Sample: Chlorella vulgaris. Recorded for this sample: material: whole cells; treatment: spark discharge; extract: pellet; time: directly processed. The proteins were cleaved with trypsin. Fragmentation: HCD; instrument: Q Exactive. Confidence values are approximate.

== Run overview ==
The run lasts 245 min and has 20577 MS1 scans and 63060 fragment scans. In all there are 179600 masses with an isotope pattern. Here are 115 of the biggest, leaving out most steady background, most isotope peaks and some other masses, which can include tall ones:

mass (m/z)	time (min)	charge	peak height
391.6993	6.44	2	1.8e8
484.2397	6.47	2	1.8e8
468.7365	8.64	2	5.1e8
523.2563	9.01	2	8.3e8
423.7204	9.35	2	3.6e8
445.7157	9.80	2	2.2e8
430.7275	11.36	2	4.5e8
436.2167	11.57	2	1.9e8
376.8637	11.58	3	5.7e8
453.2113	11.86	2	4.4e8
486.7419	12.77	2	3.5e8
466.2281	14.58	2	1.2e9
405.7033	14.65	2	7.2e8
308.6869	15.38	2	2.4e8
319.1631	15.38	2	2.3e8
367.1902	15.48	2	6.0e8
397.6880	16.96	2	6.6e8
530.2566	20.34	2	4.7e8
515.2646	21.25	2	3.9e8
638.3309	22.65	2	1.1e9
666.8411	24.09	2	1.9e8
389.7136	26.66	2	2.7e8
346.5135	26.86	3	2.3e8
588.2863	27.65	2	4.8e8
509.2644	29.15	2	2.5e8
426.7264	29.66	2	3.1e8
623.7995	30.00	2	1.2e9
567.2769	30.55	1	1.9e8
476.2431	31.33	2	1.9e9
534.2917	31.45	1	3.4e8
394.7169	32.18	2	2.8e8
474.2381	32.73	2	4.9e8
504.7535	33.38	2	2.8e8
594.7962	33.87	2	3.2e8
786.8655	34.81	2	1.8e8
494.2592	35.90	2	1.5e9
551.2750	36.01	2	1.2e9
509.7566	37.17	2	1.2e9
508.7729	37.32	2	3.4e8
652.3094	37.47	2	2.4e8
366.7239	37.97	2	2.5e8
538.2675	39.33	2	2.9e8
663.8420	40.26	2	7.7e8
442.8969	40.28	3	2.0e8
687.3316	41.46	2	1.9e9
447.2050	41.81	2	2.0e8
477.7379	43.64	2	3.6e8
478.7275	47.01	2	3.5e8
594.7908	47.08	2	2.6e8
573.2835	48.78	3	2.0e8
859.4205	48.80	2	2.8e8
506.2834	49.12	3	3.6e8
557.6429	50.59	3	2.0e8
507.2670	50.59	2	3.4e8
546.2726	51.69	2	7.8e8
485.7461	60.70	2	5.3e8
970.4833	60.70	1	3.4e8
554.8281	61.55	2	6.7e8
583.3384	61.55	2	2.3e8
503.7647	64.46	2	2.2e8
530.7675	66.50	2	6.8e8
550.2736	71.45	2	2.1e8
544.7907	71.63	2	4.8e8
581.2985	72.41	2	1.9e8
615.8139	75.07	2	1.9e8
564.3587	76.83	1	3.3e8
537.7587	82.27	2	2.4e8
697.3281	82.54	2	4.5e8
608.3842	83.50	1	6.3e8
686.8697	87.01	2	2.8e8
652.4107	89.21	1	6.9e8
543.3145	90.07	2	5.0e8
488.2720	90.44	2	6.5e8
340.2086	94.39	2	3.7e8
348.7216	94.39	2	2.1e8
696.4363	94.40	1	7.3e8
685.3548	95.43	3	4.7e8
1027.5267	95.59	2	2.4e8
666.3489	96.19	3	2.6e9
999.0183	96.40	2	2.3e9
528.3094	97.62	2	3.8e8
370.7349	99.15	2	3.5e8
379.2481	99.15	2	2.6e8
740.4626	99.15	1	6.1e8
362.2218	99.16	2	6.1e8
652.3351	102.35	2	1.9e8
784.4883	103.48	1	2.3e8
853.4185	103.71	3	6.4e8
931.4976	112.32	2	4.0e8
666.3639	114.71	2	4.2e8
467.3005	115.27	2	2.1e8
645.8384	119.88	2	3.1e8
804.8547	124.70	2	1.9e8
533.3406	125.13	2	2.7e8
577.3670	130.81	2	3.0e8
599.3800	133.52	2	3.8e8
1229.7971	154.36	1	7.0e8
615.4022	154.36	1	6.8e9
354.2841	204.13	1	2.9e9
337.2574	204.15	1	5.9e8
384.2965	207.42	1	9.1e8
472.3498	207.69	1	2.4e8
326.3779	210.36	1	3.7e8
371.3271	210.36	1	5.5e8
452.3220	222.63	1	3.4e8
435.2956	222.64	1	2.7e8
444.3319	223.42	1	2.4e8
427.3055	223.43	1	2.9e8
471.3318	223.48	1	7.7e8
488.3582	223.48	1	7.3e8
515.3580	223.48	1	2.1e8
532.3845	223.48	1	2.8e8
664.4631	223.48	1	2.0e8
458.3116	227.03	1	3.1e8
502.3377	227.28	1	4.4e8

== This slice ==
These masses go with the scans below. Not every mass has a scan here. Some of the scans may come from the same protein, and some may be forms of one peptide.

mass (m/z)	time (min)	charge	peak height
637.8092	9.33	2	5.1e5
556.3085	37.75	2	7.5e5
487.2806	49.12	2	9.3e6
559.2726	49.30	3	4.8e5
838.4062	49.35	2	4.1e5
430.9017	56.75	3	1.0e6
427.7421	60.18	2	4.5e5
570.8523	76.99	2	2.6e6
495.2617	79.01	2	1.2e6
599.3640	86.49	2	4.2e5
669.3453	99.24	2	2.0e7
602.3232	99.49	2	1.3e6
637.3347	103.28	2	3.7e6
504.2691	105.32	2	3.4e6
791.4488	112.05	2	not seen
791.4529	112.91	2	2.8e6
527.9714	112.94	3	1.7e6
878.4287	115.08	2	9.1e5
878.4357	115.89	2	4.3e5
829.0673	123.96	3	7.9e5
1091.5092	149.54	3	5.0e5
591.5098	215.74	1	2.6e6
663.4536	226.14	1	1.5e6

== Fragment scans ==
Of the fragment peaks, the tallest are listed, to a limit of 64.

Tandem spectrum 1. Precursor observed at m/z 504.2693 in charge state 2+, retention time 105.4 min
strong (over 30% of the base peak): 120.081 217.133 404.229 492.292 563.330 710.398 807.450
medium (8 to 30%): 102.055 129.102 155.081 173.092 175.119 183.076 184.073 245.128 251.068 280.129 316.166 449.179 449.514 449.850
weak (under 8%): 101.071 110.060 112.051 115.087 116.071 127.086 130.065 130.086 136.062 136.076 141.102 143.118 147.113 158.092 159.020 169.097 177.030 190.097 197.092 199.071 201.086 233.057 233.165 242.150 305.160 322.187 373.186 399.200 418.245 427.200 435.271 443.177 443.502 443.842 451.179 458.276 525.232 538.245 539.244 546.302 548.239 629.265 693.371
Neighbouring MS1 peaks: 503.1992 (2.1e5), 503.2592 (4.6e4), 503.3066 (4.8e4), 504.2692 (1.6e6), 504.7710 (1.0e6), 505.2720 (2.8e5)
Matched peaks: 175.119: y1 +R | 322.187: y2 +F | 435.271: y3 +L | 492.292: y4 +G | 563.330: y5 +A | 710.398: y6 +F | 807.450: y7 +P | 404.229: y7++ | 201.086: b2 +EA | 158.092: y1-NH3 | 305.160: y2-NH3 | 418.245: y3-NH3 | 546.302: y5-NH3 | 693.371: y6-NH3 | 183.076: b2-H2O | 280.129: b3-H2O | 427.200: b4-H2O | 102.055: a1 | 173.092: a2 | 141.102: internal-AP-CO | 169.097: internal-AP | 217.133: internal-PF-CO | 242.150: internal-AGL | 245.128: internal-PF | 316.166: internal-APF | 373.186: internal-PFAG | 120.081: imm(F)
Interpretation: EAPFAGLFR, 0.99
From: Uncharacterized protein (D9Q98_008584, A0A9D4TIC8)

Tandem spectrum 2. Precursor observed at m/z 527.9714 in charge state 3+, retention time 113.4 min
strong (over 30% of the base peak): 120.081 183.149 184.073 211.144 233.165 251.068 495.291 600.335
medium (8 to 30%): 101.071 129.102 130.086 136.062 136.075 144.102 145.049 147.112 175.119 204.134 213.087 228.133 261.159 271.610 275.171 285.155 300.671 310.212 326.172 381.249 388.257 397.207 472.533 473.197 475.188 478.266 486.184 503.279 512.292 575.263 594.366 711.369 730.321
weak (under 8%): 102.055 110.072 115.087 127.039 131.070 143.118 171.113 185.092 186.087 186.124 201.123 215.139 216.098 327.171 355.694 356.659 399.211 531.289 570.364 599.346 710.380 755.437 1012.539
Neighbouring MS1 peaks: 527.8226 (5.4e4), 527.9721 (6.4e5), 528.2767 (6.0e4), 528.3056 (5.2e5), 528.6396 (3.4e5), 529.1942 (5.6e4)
Matched peaks: 147.112: y1 +K | 204.134: y2 +G | 275.171: y3 +A | 388.257: y4 +L | 503.279: y5 +D | 600.335: y6 +P | 300.671: y6++ | 1012.539: y10 | 261.159: b2 +LF | 570.364: b5 +PLV | 755.437: b7 +AN | 129.102: y1-H2O | 130.086: y1-NH3 | 186.124: y2-H2O | 710.380: y7-H2O | 711.369: y7-NH3 | 355.694: y7-H2O++ | 233.165: a2 | 285.155: internal-VAN | 310.212: internal-PLV | 326.172: internal-PDL | 381.249: internal-PLVA | 397.207: internal-PDLA | 495.291: internal-PLVAN | 101.071: imm(Q) | 120.081: imm(F)
Interpretation: LFPLVANVQPDLAGK, 0.99
From: Polyadenylate-binding protein (D9Q98_003894, A0A9D4TQT7)

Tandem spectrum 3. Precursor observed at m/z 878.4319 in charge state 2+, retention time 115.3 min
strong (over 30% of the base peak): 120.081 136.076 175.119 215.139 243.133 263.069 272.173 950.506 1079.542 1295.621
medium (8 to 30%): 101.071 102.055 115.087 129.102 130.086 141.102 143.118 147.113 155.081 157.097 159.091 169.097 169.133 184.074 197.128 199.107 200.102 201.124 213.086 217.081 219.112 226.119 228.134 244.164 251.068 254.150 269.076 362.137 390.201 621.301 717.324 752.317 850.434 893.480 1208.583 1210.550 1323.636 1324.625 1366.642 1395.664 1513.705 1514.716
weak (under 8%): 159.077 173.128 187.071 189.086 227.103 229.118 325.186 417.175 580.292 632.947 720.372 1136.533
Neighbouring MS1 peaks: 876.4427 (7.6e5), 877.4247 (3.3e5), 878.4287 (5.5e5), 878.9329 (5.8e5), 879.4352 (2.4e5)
Matched peaks: 175.119: y1 +R | 272.173: y2 +P | 893.480: y7 | 950.506: y8 +G | 1079.542: y9 +E | 1208.583: y10 +E | 1295.621: y11 +S | 1366.642: y12 +A | 1513.705: y13 +F | 243.133: b2 +LE | 390.201: b3 +F | 215.139: a2 | 155.081: internal-GP | 159.077: internal-AS | 187.071: internal-EG | 189.086: internal-SE-CO | 199.107: internal-PT | 217.081: internal-SE | 219.112: internal-FA | 102.055: imm(E) | 120.081: imm(F) | 136.076: imm(Y)
Interpretation: LEFASEEGPTFYLPR, 0.99
From: Uncharacterized protein (D9Q98_008584, A0A9D4TIC8)

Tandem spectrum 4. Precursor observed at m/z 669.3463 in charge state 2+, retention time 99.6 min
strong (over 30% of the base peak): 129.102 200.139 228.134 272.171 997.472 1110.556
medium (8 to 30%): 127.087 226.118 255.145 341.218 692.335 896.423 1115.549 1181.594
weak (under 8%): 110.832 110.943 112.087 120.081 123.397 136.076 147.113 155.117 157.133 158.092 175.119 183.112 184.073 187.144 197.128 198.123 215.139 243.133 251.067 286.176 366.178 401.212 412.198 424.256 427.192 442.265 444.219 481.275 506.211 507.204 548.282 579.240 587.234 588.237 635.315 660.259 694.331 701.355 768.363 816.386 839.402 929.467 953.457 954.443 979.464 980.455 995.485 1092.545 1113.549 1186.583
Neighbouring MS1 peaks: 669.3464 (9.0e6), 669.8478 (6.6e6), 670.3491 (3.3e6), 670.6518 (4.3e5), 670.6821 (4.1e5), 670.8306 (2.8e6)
Matched peaks: 175.119: y1 +R | 272.171: y2 +P | 768.363: b6 | 839.402: b7 +A | 896.423: b8 +G | 995.485: b9 +V | 158.092: y1-NH3 | 255.145: y2-NH3 | 112.087: imm(R-NH3) | 120.081: imm(F) | 136.076: imm(Y)
Interpretation: FEEKYAAGVAPR, 0.55
From: Uncharacterized protein (D9Q98_008020, A0A9D4TI12), if the peptide is right

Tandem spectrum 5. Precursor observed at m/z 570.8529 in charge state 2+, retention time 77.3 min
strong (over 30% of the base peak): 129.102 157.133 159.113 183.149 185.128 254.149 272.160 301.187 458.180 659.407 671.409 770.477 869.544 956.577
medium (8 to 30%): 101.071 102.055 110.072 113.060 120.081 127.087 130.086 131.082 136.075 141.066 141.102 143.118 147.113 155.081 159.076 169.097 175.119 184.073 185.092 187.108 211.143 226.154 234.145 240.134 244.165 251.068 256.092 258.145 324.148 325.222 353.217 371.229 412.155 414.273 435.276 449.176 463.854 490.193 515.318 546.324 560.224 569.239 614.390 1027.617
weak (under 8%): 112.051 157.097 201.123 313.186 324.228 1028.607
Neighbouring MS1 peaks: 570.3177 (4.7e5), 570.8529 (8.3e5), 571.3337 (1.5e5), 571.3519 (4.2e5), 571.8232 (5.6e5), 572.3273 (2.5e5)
Matched peaks: 147.113: y1 +K | 244.165: y2 +P | 301.187: y3 +G | 414.273: y4 +L | 515.318: y5 +T | 614.390: y6 +V | 671.409: y7 +G | 770.477: y8 +V | 869.544: y9 +V | 435.276: y9++ | 956.577: y10 +S | 1027.617: y11 +A | 185.128: b2 +LA | 272.160: b3 +S | 371.229: b4 +V | 129.102: y1-H2O | 130.086: y1-NH3 | 226.154: y2-H2O | 254.149: b3-H2O | 353.217: b4-H2O | 157.133: a2 | 127.087: internal-GP-CO | 131.082: internal-AS-CO | 141.066: internal-AS-H2O | 155.081: internal-GP | 157.097: internal-VG | 159.076: internal-AS | 159.113: internal-SV-CO | 169.097: internal-SV-H2O | 187.108: internal-SV | 201.123: internal-VT | 240.134: internal-ASV-H2O | 258.145: internal-ASV
Interpretation: LASVVGVTLGPK, 0.99
From: Uncharacterized protein (D9Q98_004164, A0A9D4TRI4)

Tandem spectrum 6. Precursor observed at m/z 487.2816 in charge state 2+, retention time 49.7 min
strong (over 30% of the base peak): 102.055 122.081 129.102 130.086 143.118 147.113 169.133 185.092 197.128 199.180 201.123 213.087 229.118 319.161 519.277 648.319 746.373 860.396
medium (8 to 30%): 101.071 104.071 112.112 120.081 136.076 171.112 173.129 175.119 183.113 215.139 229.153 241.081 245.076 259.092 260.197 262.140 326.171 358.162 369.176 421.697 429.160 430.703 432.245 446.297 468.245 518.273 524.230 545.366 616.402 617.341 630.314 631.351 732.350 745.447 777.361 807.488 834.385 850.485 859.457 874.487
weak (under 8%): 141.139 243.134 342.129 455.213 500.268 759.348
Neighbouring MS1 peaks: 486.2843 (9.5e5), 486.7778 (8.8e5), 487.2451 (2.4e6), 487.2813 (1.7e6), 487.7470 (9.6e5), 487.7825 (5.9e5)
Matched peaks: 147.113: y1 +K | 260.197: y2 +L | 446.297: y4 +SV | 545.366: y5 +V | 616.402: y6 +A | 745.447: y7 +E | 874.487: y8 +E | 229.118: b2 +VE | 358.162: b3 +E | 129.102: y1-H2O | 130.086: y1-NH3 | 215.139: y4-NH3++ | 201.123: a2 | 102.055: imm(E)
Interpretation: VEEAVSVLK, 0.99
From: Polyadenylate-binding protein (D9Q98_003894, A0A9D4TQT7)

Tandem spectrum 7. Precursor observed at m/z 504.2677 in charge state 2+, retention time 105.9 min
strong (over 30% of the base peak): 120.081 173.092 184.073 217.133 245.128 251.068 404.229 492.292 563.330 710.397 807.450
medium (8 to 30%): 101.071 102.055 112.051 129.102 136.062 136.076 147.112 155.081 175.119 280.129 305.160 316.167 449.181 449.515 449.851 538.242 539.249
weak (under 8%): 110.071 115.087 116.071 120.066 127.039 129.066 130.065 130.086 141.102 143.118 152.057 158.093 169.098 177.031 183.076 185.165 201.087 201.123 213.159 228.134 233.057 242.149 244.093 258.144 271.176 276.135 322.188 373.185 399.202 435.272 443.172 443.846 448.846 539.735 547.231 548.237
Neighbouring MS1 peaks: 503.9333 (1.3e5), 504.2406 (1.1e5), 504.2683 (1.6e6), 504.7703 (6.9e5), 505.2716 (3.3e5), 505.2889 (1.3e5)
The same precursor as scan 1. Shared peaks include that scan's y1, y2, y3, y4, y5, y6, y7 and y7++.
Matched peaks: 175.119: y1 +R | 322.188: y2 +F | 435.272: y3 +L | 492.292: y4 +G | 563.330: y5 +A | 710.397: y6 +F | 807.450: y7 +P | 404.229: y7++ | 201.087: b2 +EA | 158.093: y1-NH3 | 305.160: y2-NH3 | 183.076: b2-H2O | 280.129: b3-H2O | 102.055: a1 | 173.092: a2 | 101.071: internal-AG-CO | 129.066: internal-AG | 141.102: internal-AP-CO | 169.098: internal-AP | 217.133: internal-PF-CO | 242.149: internal-AGL | 245.128: internal-PF | 276.135: internal-FAG | 316.167: internal-APF | 373.185: internal-PFAG | 120.081: imm(F)
Interpretation: EAPFAGLFR, 0.99
From: Uncharacterized protein (D9Q98_008584, A0A9D4TIC8)

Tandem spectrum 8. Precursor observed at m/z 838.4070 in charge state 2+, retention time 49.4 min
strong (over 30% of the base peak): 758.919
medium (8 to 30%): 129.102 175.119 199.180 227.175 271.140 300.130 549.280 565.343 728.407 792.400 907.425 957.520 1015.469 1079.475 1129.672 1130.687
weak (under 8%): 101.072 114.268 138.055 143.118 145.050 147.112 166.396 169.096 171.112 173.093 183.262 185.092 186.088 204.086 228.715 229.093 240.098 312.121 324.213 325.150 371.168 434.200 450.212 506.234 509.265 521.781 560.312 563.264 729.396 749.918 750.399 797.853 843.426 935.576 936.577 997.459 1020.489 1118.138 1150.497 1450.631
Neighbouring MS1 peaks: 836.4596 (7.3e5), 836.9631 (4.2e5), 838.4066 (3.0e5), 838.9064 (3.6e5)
Matched peaks: 175.119: y1 +R | 450.212: y3 +M[+15.9949]Q | 549.280: y4 +V | 792.400: y7 +GSV | 907.425: y8 +N[+0.9840] | 1079.475: y10 +GD | 227.175: b2 +LI | 728.407: y7-CH4SO | 843.426: y8-CH4SO | 509.265: b5-NH3 | 199.180: a2 | 300.130: internal-ANN | 371.168: internal-ANNA | 101.072: imm(Q)
Interpretation: LIANNAGDN[+0.9840]GSVVM[+15.9949]QR, 0.99
From: Uncharacterized protein (D9Q98_004164, A0A9D4TRI4)

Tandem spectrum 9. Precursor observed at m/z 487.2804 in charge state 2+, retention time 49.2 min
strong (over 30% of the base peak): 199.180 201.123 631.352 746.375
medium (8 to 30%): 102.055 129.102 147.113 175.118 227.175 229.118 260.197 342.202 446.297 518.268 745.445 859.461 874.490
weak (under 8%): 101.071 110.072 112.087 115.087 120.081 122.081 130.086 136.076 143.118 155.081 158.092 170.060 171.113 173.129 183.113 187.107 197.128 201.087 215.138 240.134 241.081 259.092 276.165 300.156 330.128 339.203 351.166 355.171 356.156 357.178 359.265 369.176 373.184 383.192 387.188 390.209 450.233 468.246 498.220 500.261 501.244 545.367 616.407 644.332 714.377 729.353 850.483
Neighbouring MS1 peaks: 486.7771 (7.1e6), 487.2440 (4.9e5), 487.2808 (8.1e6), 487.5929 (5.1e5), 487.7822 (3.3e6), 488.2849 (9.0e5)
The same precursor as scan 6. The peaks in common include that scan's b2, y1, y2, y4, y5, y6, y7 and y8.
Matched peaks: 147.113: y1 +K | 260.197: y2 +L | 359.265: y3 +V | 446.297: y4 +S | 545.367: y5 +V | 616.407: y6 +A | 745.445: y7 +E | 874.490: y8 +E | 229.118: b2 +VE | 129.102: y1-H2O | 130.086: y1-NH3 | 215.138: y4-NH3++ | 201.123: a2 | 300.156: internal-EAV | 330.128: internal-EEA | 387.188: internal-EAVS | 102.055: imm(E)
Interpretation: VEEAVSVLK, 0.99
From: Polyadenylate-binding protein (D9Q98_003894, A0A9D4TQT7)
Probable second peptide in the scan: LIDLQNTR [z=2] - 175.118: y1 | 227.175: b2 | 276.165: y2 | 342.202: b3 | 390.209: y3 | 518.268: y4 | 631.352: y5 | 746.375: y6 | 859.461: y7

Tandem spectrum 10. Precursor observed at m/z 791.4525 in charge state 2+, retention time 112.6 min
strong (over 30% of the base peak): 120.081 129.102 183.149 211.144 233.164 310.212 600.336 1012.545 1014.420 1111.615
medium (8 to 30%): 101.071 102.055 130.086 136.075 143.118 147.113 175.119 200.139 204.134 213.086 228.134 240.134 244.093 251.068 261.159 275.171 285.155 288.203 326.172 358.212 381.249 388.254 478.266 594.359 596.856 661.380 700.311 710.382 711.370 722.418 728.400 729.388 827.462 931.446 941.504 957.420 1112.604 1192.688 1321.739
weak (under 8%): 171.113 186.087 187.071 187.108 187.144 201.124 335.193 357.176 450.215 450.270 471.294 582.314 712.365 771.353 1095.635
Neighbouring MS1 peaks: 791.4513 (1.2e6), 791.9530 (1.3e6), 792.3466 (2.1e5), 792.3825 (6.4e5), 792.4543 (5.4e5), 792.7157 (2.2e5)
The same neutral mass as scan 2, in a different charge state. The peaks in common include that scan's b2, y1, y2, y3, y4, y6 and y10.
Matched peaks: 147.113: y1 +K | 204.134: y2 +G | 275.171: y3 +A | 388.254: y4 +L | 600.336: y6 +PD | 728.400: y7 +Q | 827.462: y8 +V | 941.504: y9 +N | 1012.545: y10 +A | 1111.615: y11 +V | 1321.739: y13 +PL | 661.380: y13++ | 261.159: b2 +LF | 358.212: b3 +P | 471.294: b4 +L | 129.102: y1-H2O | 130.086: y1-NH3 | 187.108: y2-NH3 | 710.382: y7-H2O | 711.370: y7-NH3 | 233.164: a2 | 143.118: internal-VA-CO | 171.113: internal-VA | 183.149: internal-PL-CO | 186.087: internal-AN | 200.139: internal-VQ-CO | 211.144: internal-PL | 213.086: internal-PD | 228.134: internal-VQ | 285.155: internal-VAN | 310.212: internal-PLV | 326.172: internal-PDL | 357.176: internal-DLAG | 381.249: internal-PLVA | 594.359: internal-PLVANV | 101.071: imm(Q) | 120.081: imm(F)
Interpretation: LFPLVANVQPDLAGK, 0.99
From: Polyadenylate-binding protein (D9Q98_003894, A0A9D4TQT7)
Probable second peptide in the scan: VDFAATTGVEGVTLGGEASYDTSK [z=3] - 335.193: y3 | 450.215: y4 | 700.311: y6 | 771.353: y7 | 957.420: y9

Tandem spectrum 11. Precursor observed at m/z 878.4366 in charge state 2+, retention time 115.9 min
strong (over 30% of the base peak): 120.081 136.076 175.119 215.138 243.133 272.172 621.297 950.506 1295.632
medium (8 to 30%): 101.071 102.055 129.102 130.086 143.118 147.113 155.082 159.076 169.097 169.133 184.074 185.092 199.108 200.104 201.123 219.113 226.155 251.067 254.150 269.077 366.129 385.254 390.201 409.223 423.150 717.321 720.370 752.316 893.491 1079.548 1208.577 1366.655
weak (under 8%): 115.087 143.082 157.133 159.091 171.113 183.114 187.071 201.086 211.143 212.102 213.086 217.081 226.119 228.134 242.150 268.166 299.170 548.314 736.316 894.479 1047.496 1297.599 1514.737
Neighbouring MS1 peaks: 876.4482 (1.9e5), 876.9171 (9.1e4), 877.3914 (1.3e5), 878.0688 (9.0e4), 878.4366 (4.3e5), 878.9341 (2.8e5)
The same precursor as scan 3. Recurring here: that scan's y1, y2, y7, y8, y9, y10, y11 and y12.
Matched peaks: 175.119: y1 +R | 272.172: y2 +P | 385.254: y3 +L | 548.314: y4 +Y | 893.491: y7 +PTF | 950.506: y8 +G | 1079.548: y9 +E | 1208.577: y10 +E | 1295.632: y11 +S | 1366.655: y12 +A | 243.133: b2 +LE | 390.201: b3 +F | 215.138: a2 | 155.082: internal-GP | 159.076: internal-AS | 171.113: internal-PT-CO | 187.071: internal-EG | 199.108: internal-PT | 211.143: internal-LP | 217.081: internal-SE | 219.113: internal-FA | 102.055: imm(E) | 120.081: imm(F) | 136.076: imm(Y)
Interpretation: LEFASEEGPTFYLPR, 0.99
From: Uncharacterized protein (D9Q98_008584, A0A9D4TIC8)

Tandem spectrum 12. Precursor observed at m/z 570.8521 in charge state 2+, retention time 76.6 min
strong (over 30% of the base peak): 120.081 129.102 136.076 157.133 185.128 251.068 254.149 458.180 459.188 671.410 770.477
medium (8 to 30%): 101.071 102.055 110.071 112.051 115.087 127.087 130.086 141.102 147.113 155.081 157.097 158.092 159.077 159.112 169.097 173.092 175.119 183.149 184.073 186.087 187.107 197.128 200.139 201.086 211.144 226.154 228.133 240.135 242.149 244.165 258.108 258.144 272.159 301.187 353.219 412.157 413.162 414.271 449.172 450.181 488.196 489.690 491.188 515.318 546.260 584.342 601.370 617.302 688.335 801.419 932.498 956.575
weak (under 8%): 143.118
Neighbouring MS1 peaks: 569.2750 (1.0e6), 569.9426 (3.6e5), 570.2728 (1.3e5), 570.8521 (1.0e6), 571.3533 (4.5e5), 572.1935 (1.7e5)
Same precursor as scan 5. The peaks in common include scan 5's y1, y2, y3, y4, y5, y7, y8 and y10.
Matched peaks: 147.113: y1 +K | 244.165: y2 +P | 301.187: y3 +G | 414.271: y4 +L | 515.318: y5 +T | 671.410: y7 +GV | 770.477: y8 +V | 956.575: y10 +SV | 185.128: b2 +LA | 272.159: b3 +S | 129.102: y1-H2O | 130.086: y1-NH3 | 226.154: y2-H2O | 254.149: b3-H2O | 353.219: b4-H2O | 157.133: a2 | 240.135: internal-ASV-H2O | 258.144: internal-ASV
Interpretation: LASVVGVTLGPK, 0.99
From: Uncharacterized protein (D9Q98_004164, A0A9D4TRI4)

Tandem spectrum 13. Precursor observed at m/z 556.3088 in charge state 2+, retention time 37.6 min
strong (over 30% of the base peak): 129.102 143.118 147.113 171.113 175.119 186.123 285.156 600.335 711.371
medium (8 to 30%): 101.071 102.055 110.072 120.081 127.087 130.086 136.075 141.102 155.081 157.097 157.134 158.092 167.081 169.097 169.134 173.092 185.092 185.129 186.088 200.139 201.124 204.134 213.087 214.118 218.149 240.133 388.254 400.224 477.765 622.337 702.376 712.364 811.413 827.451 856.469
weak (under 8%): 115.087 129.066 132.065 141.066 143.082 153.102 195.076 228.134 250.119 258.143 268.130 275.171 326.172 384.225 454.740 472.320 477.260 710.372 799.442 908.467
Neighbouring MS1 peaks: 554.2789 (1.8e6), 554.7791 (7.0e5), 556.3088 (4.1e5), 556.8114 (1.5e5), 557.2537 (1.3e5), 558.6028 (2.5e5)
Against scan 10, the neutral mass is about 470.29 Da lighter. Recurring here: that scan's y1, y2, y3, y4 and y6.
Matched peaks: 147.113: y1 +K | 204.134: y2 +G | 275.171: y3 +A | 388.254: y4 +L | 600.335: y6 +PD | 171.113: b2 +VA | 285.156: b3 +N | 384.225: b4 +V | 129.102: y1-H2O | 130.086: y1-NH3 | 186.123: y2-H2O | 258.143: y3-NH3 | 711.371: y7-NH3 | 153.102: b2-H2O | 268.130: b3-NH3 | 143.118: a2 | 326.172: internal-PDL | 101.071: imm(Q)
Interpretation: VANVQPDLAGK, 0.99
From: Polyadenylate-binding protein (D9Q98_003894, A0A9D4TQT7)

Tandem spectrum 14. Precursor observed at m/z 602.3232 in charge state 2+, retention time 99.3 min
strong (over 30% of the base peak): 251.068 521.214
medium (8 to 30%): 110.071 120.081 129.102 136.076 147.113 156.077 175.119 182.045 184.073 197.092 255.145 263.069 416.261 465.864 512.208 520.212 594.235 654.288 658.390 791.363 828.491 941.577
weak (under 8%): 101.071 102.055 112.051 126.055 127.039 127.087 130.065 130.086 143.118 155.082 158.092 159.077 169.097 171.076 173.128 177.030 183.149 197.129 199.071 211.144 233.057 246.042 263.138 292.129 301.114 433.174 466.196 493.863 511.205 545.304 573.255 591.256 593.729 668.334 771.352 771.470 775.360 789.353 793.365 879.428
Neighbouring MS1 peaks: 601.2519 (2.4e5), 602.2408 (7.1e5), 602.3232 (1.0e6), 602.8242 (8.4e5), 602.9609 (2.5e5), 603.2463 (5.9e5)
Matched peaks: 175.119: y1 +R | 416.261: y4 +GAI | 545.304: y5 +E | 658.390: y6 +L | 771.470: y7 +I | 828.491: y8 +G | 941.577: y9 +I | 263.069: b2 +DM[+15.9949] | 433.174: b4 +IG | 158.092: y1-NH3 | 199.071: b2-CH4SO | 102.055: imm(E)
Interpretation: DM[+15.9949]IGILEGAIR, 0.99
From: Uncharacterized protein (D9Q98_004164, A0A9D4TRI4)

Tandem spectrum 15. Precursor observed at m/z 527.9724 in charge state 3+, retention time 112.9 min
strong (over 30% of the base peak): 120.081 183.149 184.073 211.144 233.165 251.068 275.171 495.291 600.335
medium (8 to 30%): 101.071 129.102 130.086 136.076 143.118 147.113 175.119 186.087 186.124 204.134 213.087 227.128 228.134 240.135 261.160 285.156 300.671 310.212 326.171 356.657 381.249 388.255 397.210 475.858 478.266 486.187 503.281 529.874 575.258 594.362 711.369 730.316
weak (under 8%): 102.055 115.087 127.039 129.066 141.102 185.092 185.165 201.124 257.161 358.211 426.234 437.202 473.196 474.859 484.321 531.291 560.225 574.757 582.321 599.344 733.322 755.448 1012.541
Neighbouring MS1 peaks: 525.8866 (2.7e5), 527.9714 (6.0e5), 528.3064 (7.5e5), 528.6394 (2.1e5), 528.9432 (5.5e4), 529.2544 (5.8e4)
Same precursor as scan 2. The peaks in common include that scan's y1, y2, y3, y4, y5, y6, y6++ and y10.
Matched peaks: 147.113: y1 +K | 204.134: y2 +G | 275.171: y3 +A | 388.255: y4 +L | 503.281: y5 +D | 600.335: y6 +P | 300.671: y6++ | 1012.541: y10 | 261.160: b2 +LF | 358.211: b3 +P | 755.448: b7 | 129.102: y1-H2O | 130.086: y1-NH3 | 186.124: y2-H2O | 257.161: y3-H2O | 582.321: y6-H2O | 711.369: y7-NH3 | 233.165: a2 | 285.156: internal-VAN | 310.212: internal-PLV | 326.171: internal-PDL | 381.249: internal-PLVA | 397.210: internal-PDLA | 495.291: internal-PLVAN | 594.362: internal-PLVANV | 101.071: imm(Q) | 120.081: imm(F)
Interpretation: LFPLVANVQPDLAGK, 0.99
From: Polyadenylate-binding protein (D9Q98_003894, A0A9D4TQT7)

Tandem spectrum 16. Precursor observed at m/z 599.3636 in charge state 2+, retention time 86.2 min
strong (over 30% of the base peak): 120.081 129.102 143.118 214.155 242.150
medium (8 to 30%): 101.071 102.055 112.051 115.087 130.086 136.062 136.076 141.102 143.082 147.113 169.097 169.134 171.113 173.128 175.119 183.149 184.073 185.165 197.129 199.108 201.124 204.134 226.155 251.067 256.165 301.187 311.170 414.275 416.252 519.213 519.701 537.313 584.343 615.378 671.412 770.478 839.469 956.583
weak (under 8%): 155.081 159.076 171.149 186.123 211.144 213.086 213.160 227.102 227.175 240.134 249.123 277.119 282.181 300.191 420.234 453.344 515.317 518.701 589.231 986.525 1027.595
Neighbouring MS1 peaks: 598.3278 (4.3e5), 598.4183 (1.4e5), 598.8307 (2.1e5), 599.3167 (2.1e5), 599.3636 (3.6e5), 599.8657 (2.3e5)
Relative to scan 5, the neutral mass is about 57.02 Da heavier. The peaks in common include scan 5's y1, y3, y4, y5, y7, y8, y10 and y11. Moved by the same mass: scan 5's b2 to 242.150.
Matched peaks: 147.113: y1 +K | 301.187: y3 +GP | 414.275: y4 +L | 515.317: y5 +T | 671.412: y7 +GV | 770.478: y8 +V | 956.583: y10 +SV | 1027.595: y11 +A | 171.113: b1 +[+57.0215]-L | 242.150: b2 +A | 584.343: b6 | 129.102: y1-H2O | 130.086: y1-NH3 | 226.155: y2-H2O | 311.170: b3-H2O | 143.118: a1 | 214.155: a2 | 256.165: internal-VVG
Interpretation: [+57.0215]-LASVVGVTLGPK, 0.90
From: Uncharacterized protein (D9Q98_004164, A0A9D4TRI4)

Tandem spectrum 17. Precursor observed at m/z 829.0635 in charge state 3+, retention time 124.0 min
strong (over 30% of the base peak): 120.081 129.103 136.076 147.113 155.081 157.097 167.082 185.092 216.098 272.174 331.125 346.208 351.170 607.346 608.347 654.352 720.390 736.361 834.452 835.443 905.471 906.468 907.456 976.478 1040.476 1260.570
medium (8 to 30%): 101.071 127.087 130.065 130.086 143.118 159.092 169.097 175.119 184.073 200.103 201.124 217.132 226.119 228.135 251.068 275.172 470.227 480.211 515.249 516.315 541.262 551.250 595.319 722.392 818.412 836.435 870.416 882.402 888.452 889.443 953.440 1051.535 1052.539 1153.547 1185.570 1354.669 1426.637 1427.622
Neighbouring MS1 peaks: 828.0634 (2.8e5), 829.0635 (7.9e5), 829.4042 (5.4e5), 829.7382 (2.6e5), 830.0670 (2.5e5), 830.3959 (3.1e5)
Matched peaks: 147.113: y1 +K | 351.170: y3 +GM[+15.9949] | 480.211: y4 +E | 551.250: y5 +A | 882.402: y8 +AM[+15.9949]I | 953.440: y9 +A | 1040.476: y10 +S | 1153.547: y11 +L | 216.098: b2 +TN | 331.125: b3 +D | 515.249: b5 +LA | 129.103: y1-H2O | 130.086: y1-NH3 | 818.412: y8-CH4SO | 889.443: y9-CH4SO | 976.478: y10-CH4SO
Interpretation: TNDLAGDGTTTATILSAAM[+15.9949]IAEGM[+15.9949]K, 0.90
From: Uncharacterized protein (D9Q98_004164, A0A9D4TRI4)

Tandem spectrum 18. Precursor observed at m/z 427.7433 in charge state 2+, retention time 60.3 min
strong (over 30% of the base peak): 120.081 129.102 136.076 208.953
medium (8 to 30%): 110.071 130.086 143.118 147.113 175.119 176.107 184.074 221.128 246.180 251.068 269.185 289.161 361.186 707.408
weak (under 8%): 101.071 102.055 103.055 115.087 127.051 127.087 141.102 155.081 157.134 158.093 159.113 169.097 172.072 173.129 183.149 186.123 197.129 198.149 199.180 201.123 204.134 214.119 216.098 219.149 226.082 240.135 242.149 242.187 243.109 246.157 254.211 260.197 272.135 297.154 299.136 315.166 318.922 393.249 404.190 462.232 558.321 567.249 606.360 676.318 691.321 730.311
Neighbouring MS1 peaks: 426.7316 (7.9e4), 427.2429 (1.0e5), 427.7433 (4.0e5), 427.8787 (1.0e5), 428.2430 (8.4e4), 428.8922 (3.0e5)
Matched peaks: 147.113: y1 +K | 246.180: y2 +V | 393.249: y3 +F | 606.360: y5 +NV | 707.408: y6 +T | 462.232: b4 | 129.102: y1-H2O | 130.086: y1-NH3 | 221.128: a2 | 297.154: internal-TNV-H2O | 315.166: internal-TNV | 361.186: internal-NVF | 120.081: imm(F)
Interpretation: FTNVFVK, 0.99
From: Polyadenylate-binding protein (D9Q98_003894, A0A9D4TQT7)
Probable second peptide in the scan: GNAVPLYYDNR [z=3] - 172.072: b2 | 175.119: y1 | 243.109: b3 | 289.161: y2 | 404.190: y3 | 567.249: y4 | 730.311: y5

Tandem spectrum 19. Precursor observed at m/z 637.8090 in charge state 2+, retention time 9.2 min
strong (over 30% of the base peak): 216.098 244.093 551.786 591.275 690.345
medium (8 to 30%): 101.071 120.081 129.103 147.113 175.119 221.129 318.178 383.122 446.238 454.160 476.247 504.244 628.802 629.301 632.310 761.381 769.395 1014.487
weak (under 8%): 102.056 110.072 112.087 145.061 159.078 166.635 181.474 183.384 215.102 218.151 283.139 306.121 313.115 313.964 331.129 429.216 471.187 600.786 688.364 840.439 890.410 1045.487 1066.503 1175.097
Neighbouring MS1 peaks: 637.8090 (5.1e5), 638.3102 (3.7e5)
Matched peaks: no ion series assigned
Interpretation: unidentified

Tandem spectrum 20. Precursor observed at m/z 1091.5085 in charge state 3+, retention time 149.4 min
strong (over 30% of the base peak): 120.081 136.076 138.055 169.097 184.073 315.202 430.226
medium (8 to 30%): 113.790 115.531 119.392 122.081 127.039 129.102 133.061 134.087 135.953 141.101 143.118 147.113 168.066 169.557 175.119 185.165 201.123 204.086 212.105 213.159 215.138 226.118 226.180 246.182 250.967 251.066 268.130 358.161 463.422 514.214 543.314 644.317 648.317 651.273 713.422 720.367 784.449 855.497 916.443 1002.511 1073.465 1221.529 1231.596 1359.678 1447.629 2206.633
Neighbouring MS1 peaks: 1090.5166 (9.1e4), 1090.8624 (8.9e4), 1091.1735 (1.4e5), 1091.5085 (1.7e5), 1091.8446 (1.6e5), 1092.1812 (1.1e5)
Matched peaks: 147.113: y1 +K | 315.202: y3 +PA | 430.226: y4 +D | 543.314: y5 +I | 713.422: y7 +GI | 784.449: y8 +A | 855.497: y9 +A | 1002.511: y10 +M[+15.9949] | 1359.678: y13 +EDL | 213.159: b2 +VL | 129.102: y1-H2O | 201.123: y2-NH3 | 185.165: a2 | 141.101: internal-PA-CO | 169.097: internal-PA | 212.105: internal-NP | 358.161: internal-LED | 120.081: imm(F) | 136.076: imm(Y)
Interpretation: VLEDDNPNFGYNAATGAYEDLM[+15.9949]AAGIIDPAK isolated at M+1, 0.85
From: Uncharacterized protein (D9Q98_004164, A0A9D4TRI4)

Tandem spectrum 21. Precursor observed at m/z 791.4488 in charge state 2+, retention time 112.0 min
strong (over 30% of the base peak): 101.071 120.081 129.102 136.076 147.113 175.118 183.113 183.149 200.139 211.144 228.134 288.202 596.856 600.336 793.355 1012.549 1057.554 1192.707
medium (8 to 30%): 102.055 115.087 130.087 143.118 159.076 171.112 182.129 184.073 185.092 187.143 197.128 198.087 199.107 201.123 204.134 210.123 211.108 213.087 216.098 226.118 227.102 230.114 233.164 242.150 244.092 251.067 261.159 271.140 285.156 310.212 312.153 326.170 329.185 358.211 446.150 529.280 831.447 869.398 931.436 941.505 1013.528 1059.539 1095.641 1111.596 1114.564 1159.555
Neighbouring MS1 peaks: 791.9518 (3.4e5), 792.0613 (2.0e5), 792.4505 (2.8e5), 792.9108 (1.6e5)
Same precursor as scan 10. Recurring here: scan 10's b2, b3, y1, y2, y6, y9, y10 and y11.
Matched peaks: 147.113: y1 +K | 204.134: y2 +G | 600.336: y6 | 941.505: y9 +NVQ | 1012.549: y10 +A | 1111.596: y11 +V | 261.159: b2 +LF | 358.211: b3 +P | 129.102: y1-H2O | 130.087: y1-NH3 | 233.164: a2 | 101.071: imm(Q) | 120.081: imm(F)
Interpretation: LFPLVANVQPDLAGK, 0.90
From: Polyadenylate-binding protein (D9Q98_003894, A0A9D4TQT7)

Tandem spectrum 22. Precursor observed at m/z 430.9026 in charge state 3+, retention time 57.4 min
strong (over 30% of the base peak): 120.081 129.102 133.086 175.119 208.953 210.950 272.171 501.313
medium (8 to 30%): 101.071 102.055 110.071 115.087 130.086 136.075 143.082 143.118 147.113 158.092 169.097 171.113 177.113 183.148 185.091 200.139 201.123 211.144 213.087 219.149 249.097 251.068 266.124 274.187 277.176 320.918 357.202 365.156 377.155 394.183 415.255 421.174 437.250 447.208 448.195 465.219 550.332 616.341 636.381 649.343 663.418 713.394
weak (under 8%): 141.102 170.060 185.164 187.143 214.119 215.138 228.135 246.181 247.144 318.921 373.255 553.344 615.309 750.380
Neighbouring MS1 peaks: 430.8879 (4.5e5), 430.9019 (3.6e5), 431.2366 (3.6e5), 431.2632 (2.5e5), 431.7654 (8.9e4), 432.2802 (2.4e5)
Matched peaks: 175.119: y1 +R | 274.187: y2 +V | 373.255: y3 +V | 501.313: y5 +GA | 616.341: y6 +D | 713.394: y7 +P | 357.202: y7++ | 266.124: b2 +QH | 394.183: b3 +Q | 465.219: b4 +A | 158.092: y1-NH3 | 249.097: b2-NH3 | 377.155: b3-NH3 | 447.208: b4-H2O | 448.195: b4-NH3 | 101.071: a1 | 228.135: internal-GAV | 110.071: imm(H)
Interpretation: QHQAIPDGAVVR, 0.99
From: Polyadenylate-binding protein (D9Q98_003894, A0A9D4TQT7)

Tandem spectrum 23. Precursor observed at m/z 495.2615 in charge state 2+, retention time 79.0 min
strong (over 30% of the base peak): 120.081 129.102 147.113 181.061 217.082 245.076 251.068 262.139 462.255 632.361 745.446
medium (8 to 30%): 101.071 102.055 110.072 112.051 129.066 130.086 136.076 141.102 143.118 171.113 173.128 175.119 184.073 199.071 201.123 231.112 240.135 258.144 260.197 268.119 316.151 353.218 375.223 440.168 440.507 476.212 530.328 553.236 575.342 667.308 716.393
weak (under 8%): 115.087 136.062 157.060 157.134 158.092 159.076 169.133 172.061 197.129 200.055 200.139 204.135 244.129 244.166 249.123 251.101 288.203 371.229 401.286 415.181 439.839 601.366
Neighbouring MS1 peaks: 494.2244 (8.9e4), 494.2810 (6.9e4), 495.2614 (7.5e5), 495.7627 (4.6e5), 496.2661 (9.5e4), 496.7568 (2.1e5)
Matched peaks: 147.113: y1 +K | 262.139: y2 +D | 375.223: y3 +L | 462.255: y4 +S | 575.342: y5 +I | 632.361: y6 +G | 745.446: y7 +L | 245.076: b2 +DE | 415.181: b4 +LG | 129.102: y1-H2O | 130.086: y1-NH3 | 244.129: y2-H2O | 217.082: a2 | 143.118: internal-LG-CO | 171.113: internal-LG | 173.128: internal-IS-CO | 201.123: internal-IS | 240.135: internal-GIS-H2O | 258.144: internal-GIS | 316.151: internal-SLD | 371.229: internal-LGIS | 102.055: imm(E)
Interpretation: DELGISLDK, 0.99
From: Uncharacterized protein (D9Q98_004164, A0A9D4TRI4)

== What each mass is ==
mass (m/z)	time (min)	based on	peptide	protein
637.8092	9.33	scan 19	unassigned	-
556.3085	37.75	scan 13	VANVQPDLAGK	Polyadenylate-binding protein (A0A9D4TQT7)
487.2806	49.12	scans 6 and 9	VEEAVSVLK	Polyadenylate-binding protein (A0A9D4TQT7)
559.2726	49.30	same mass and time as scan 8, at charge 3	LIANNAGDN[+0.9840]GSVVM[+15.9949]QR	Uncharacterized protein (A0A9D4TRI4)
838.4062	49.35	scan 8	LIANNAGDN[+0.9840]GSVVM[+15.9949]QR	Uncharacterized protein (A0A9D4TRI4)
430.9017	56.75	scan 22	QHQAIPDGAVVR	Polyadenylate-binding protein (A0A9D4TQT7)
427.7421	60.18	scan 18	FTNVFVK	Polyadenylate-binding protein (A0A9D4TQT7)
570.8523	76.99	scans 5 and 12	LASVVGVTLGPK	Uncharacterized protein (A0A9D4TRI4)
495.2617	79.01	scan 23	DELGISLDK	Uncharacterized protein (A0A9D4TRI4)
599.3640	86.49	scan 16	[+57.0215]-LASVVGVTLGPK	Uncharacterized protein (A0A9D4TRI4)
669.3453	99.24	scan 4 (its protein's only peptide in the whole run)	FEEKYAAGVAPR (uncertain)	Uncharacterized protein (A0A9D4TI12), if the peptide is right (rests on one peptide)
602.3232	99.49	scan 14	DM[+15.9949]IGILEGAIR	Uncharacterized protein (A0A9D4TRI4)
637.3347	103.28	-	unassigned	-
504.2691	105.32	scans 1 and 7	EAPFAGLFR	Uncharacterized protein (A0A9D4TIC8)
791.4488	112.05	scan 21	LFPLVANVQPDLAGK	Polyadenylate-binding protein (A0A9D4TQT7)
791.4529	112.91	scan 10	LFPLVANVQPDLAGK	Polyadenylate-binding protein (A0A9D4TQT7)
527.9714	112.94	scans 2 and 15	LFPLVANVQPDLAGK	Polyadenylate-binding protein (A0A9D4TQT7)
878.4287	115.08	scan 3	LEFASEEGPTFYLPR	Uncharacterized protein (A0A9D4TIC8)
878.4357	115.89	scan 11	LEFASEEGPTFYLPR	Uncharacterized protein (A0A9D4TIC8)
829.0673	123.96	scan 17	TNDLAGDGTTTATILSAAM[+15.9949]IAEGM[+15.9949]K	Uncharacterized protein (A0A9D4TRI4)
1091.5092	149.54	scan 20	VLEDDNPNFGYNAATGAYEDLM[+15.9949]AAGIIDPAK isolated at M+1	Uncharacterized protein (A0A9D4TRI4)
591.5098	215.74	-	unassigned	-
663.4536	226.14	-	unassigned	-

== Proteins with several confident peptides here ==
- Scans 1, 3, 7 and 11: 2 peptides of Uncharacterized protein (D9Q98_008584, A0A9D4TIC8). These scans cover residues 58-66 and 289-303 of its 384 residues.
- Scans 2, 6, 9, 10, 13, 15, 18, 21 and 22: 5 peptides of Polyadenylate-binding protein (D9Q98_003894, A0A9D4TQT7). These scans cover residues 222-228, 567-581 and 608-628 of its 632 residues.
- Scans 5, 8, 12, 14, 16, 17, 20 and 23: 6 peptides of Uncharacterized protein (D9Q98_004164, A0A9D4TRI4). These scans cover residues 64-75, 122-146, 272-282, 343-351 and 495-541 of its 586 residues.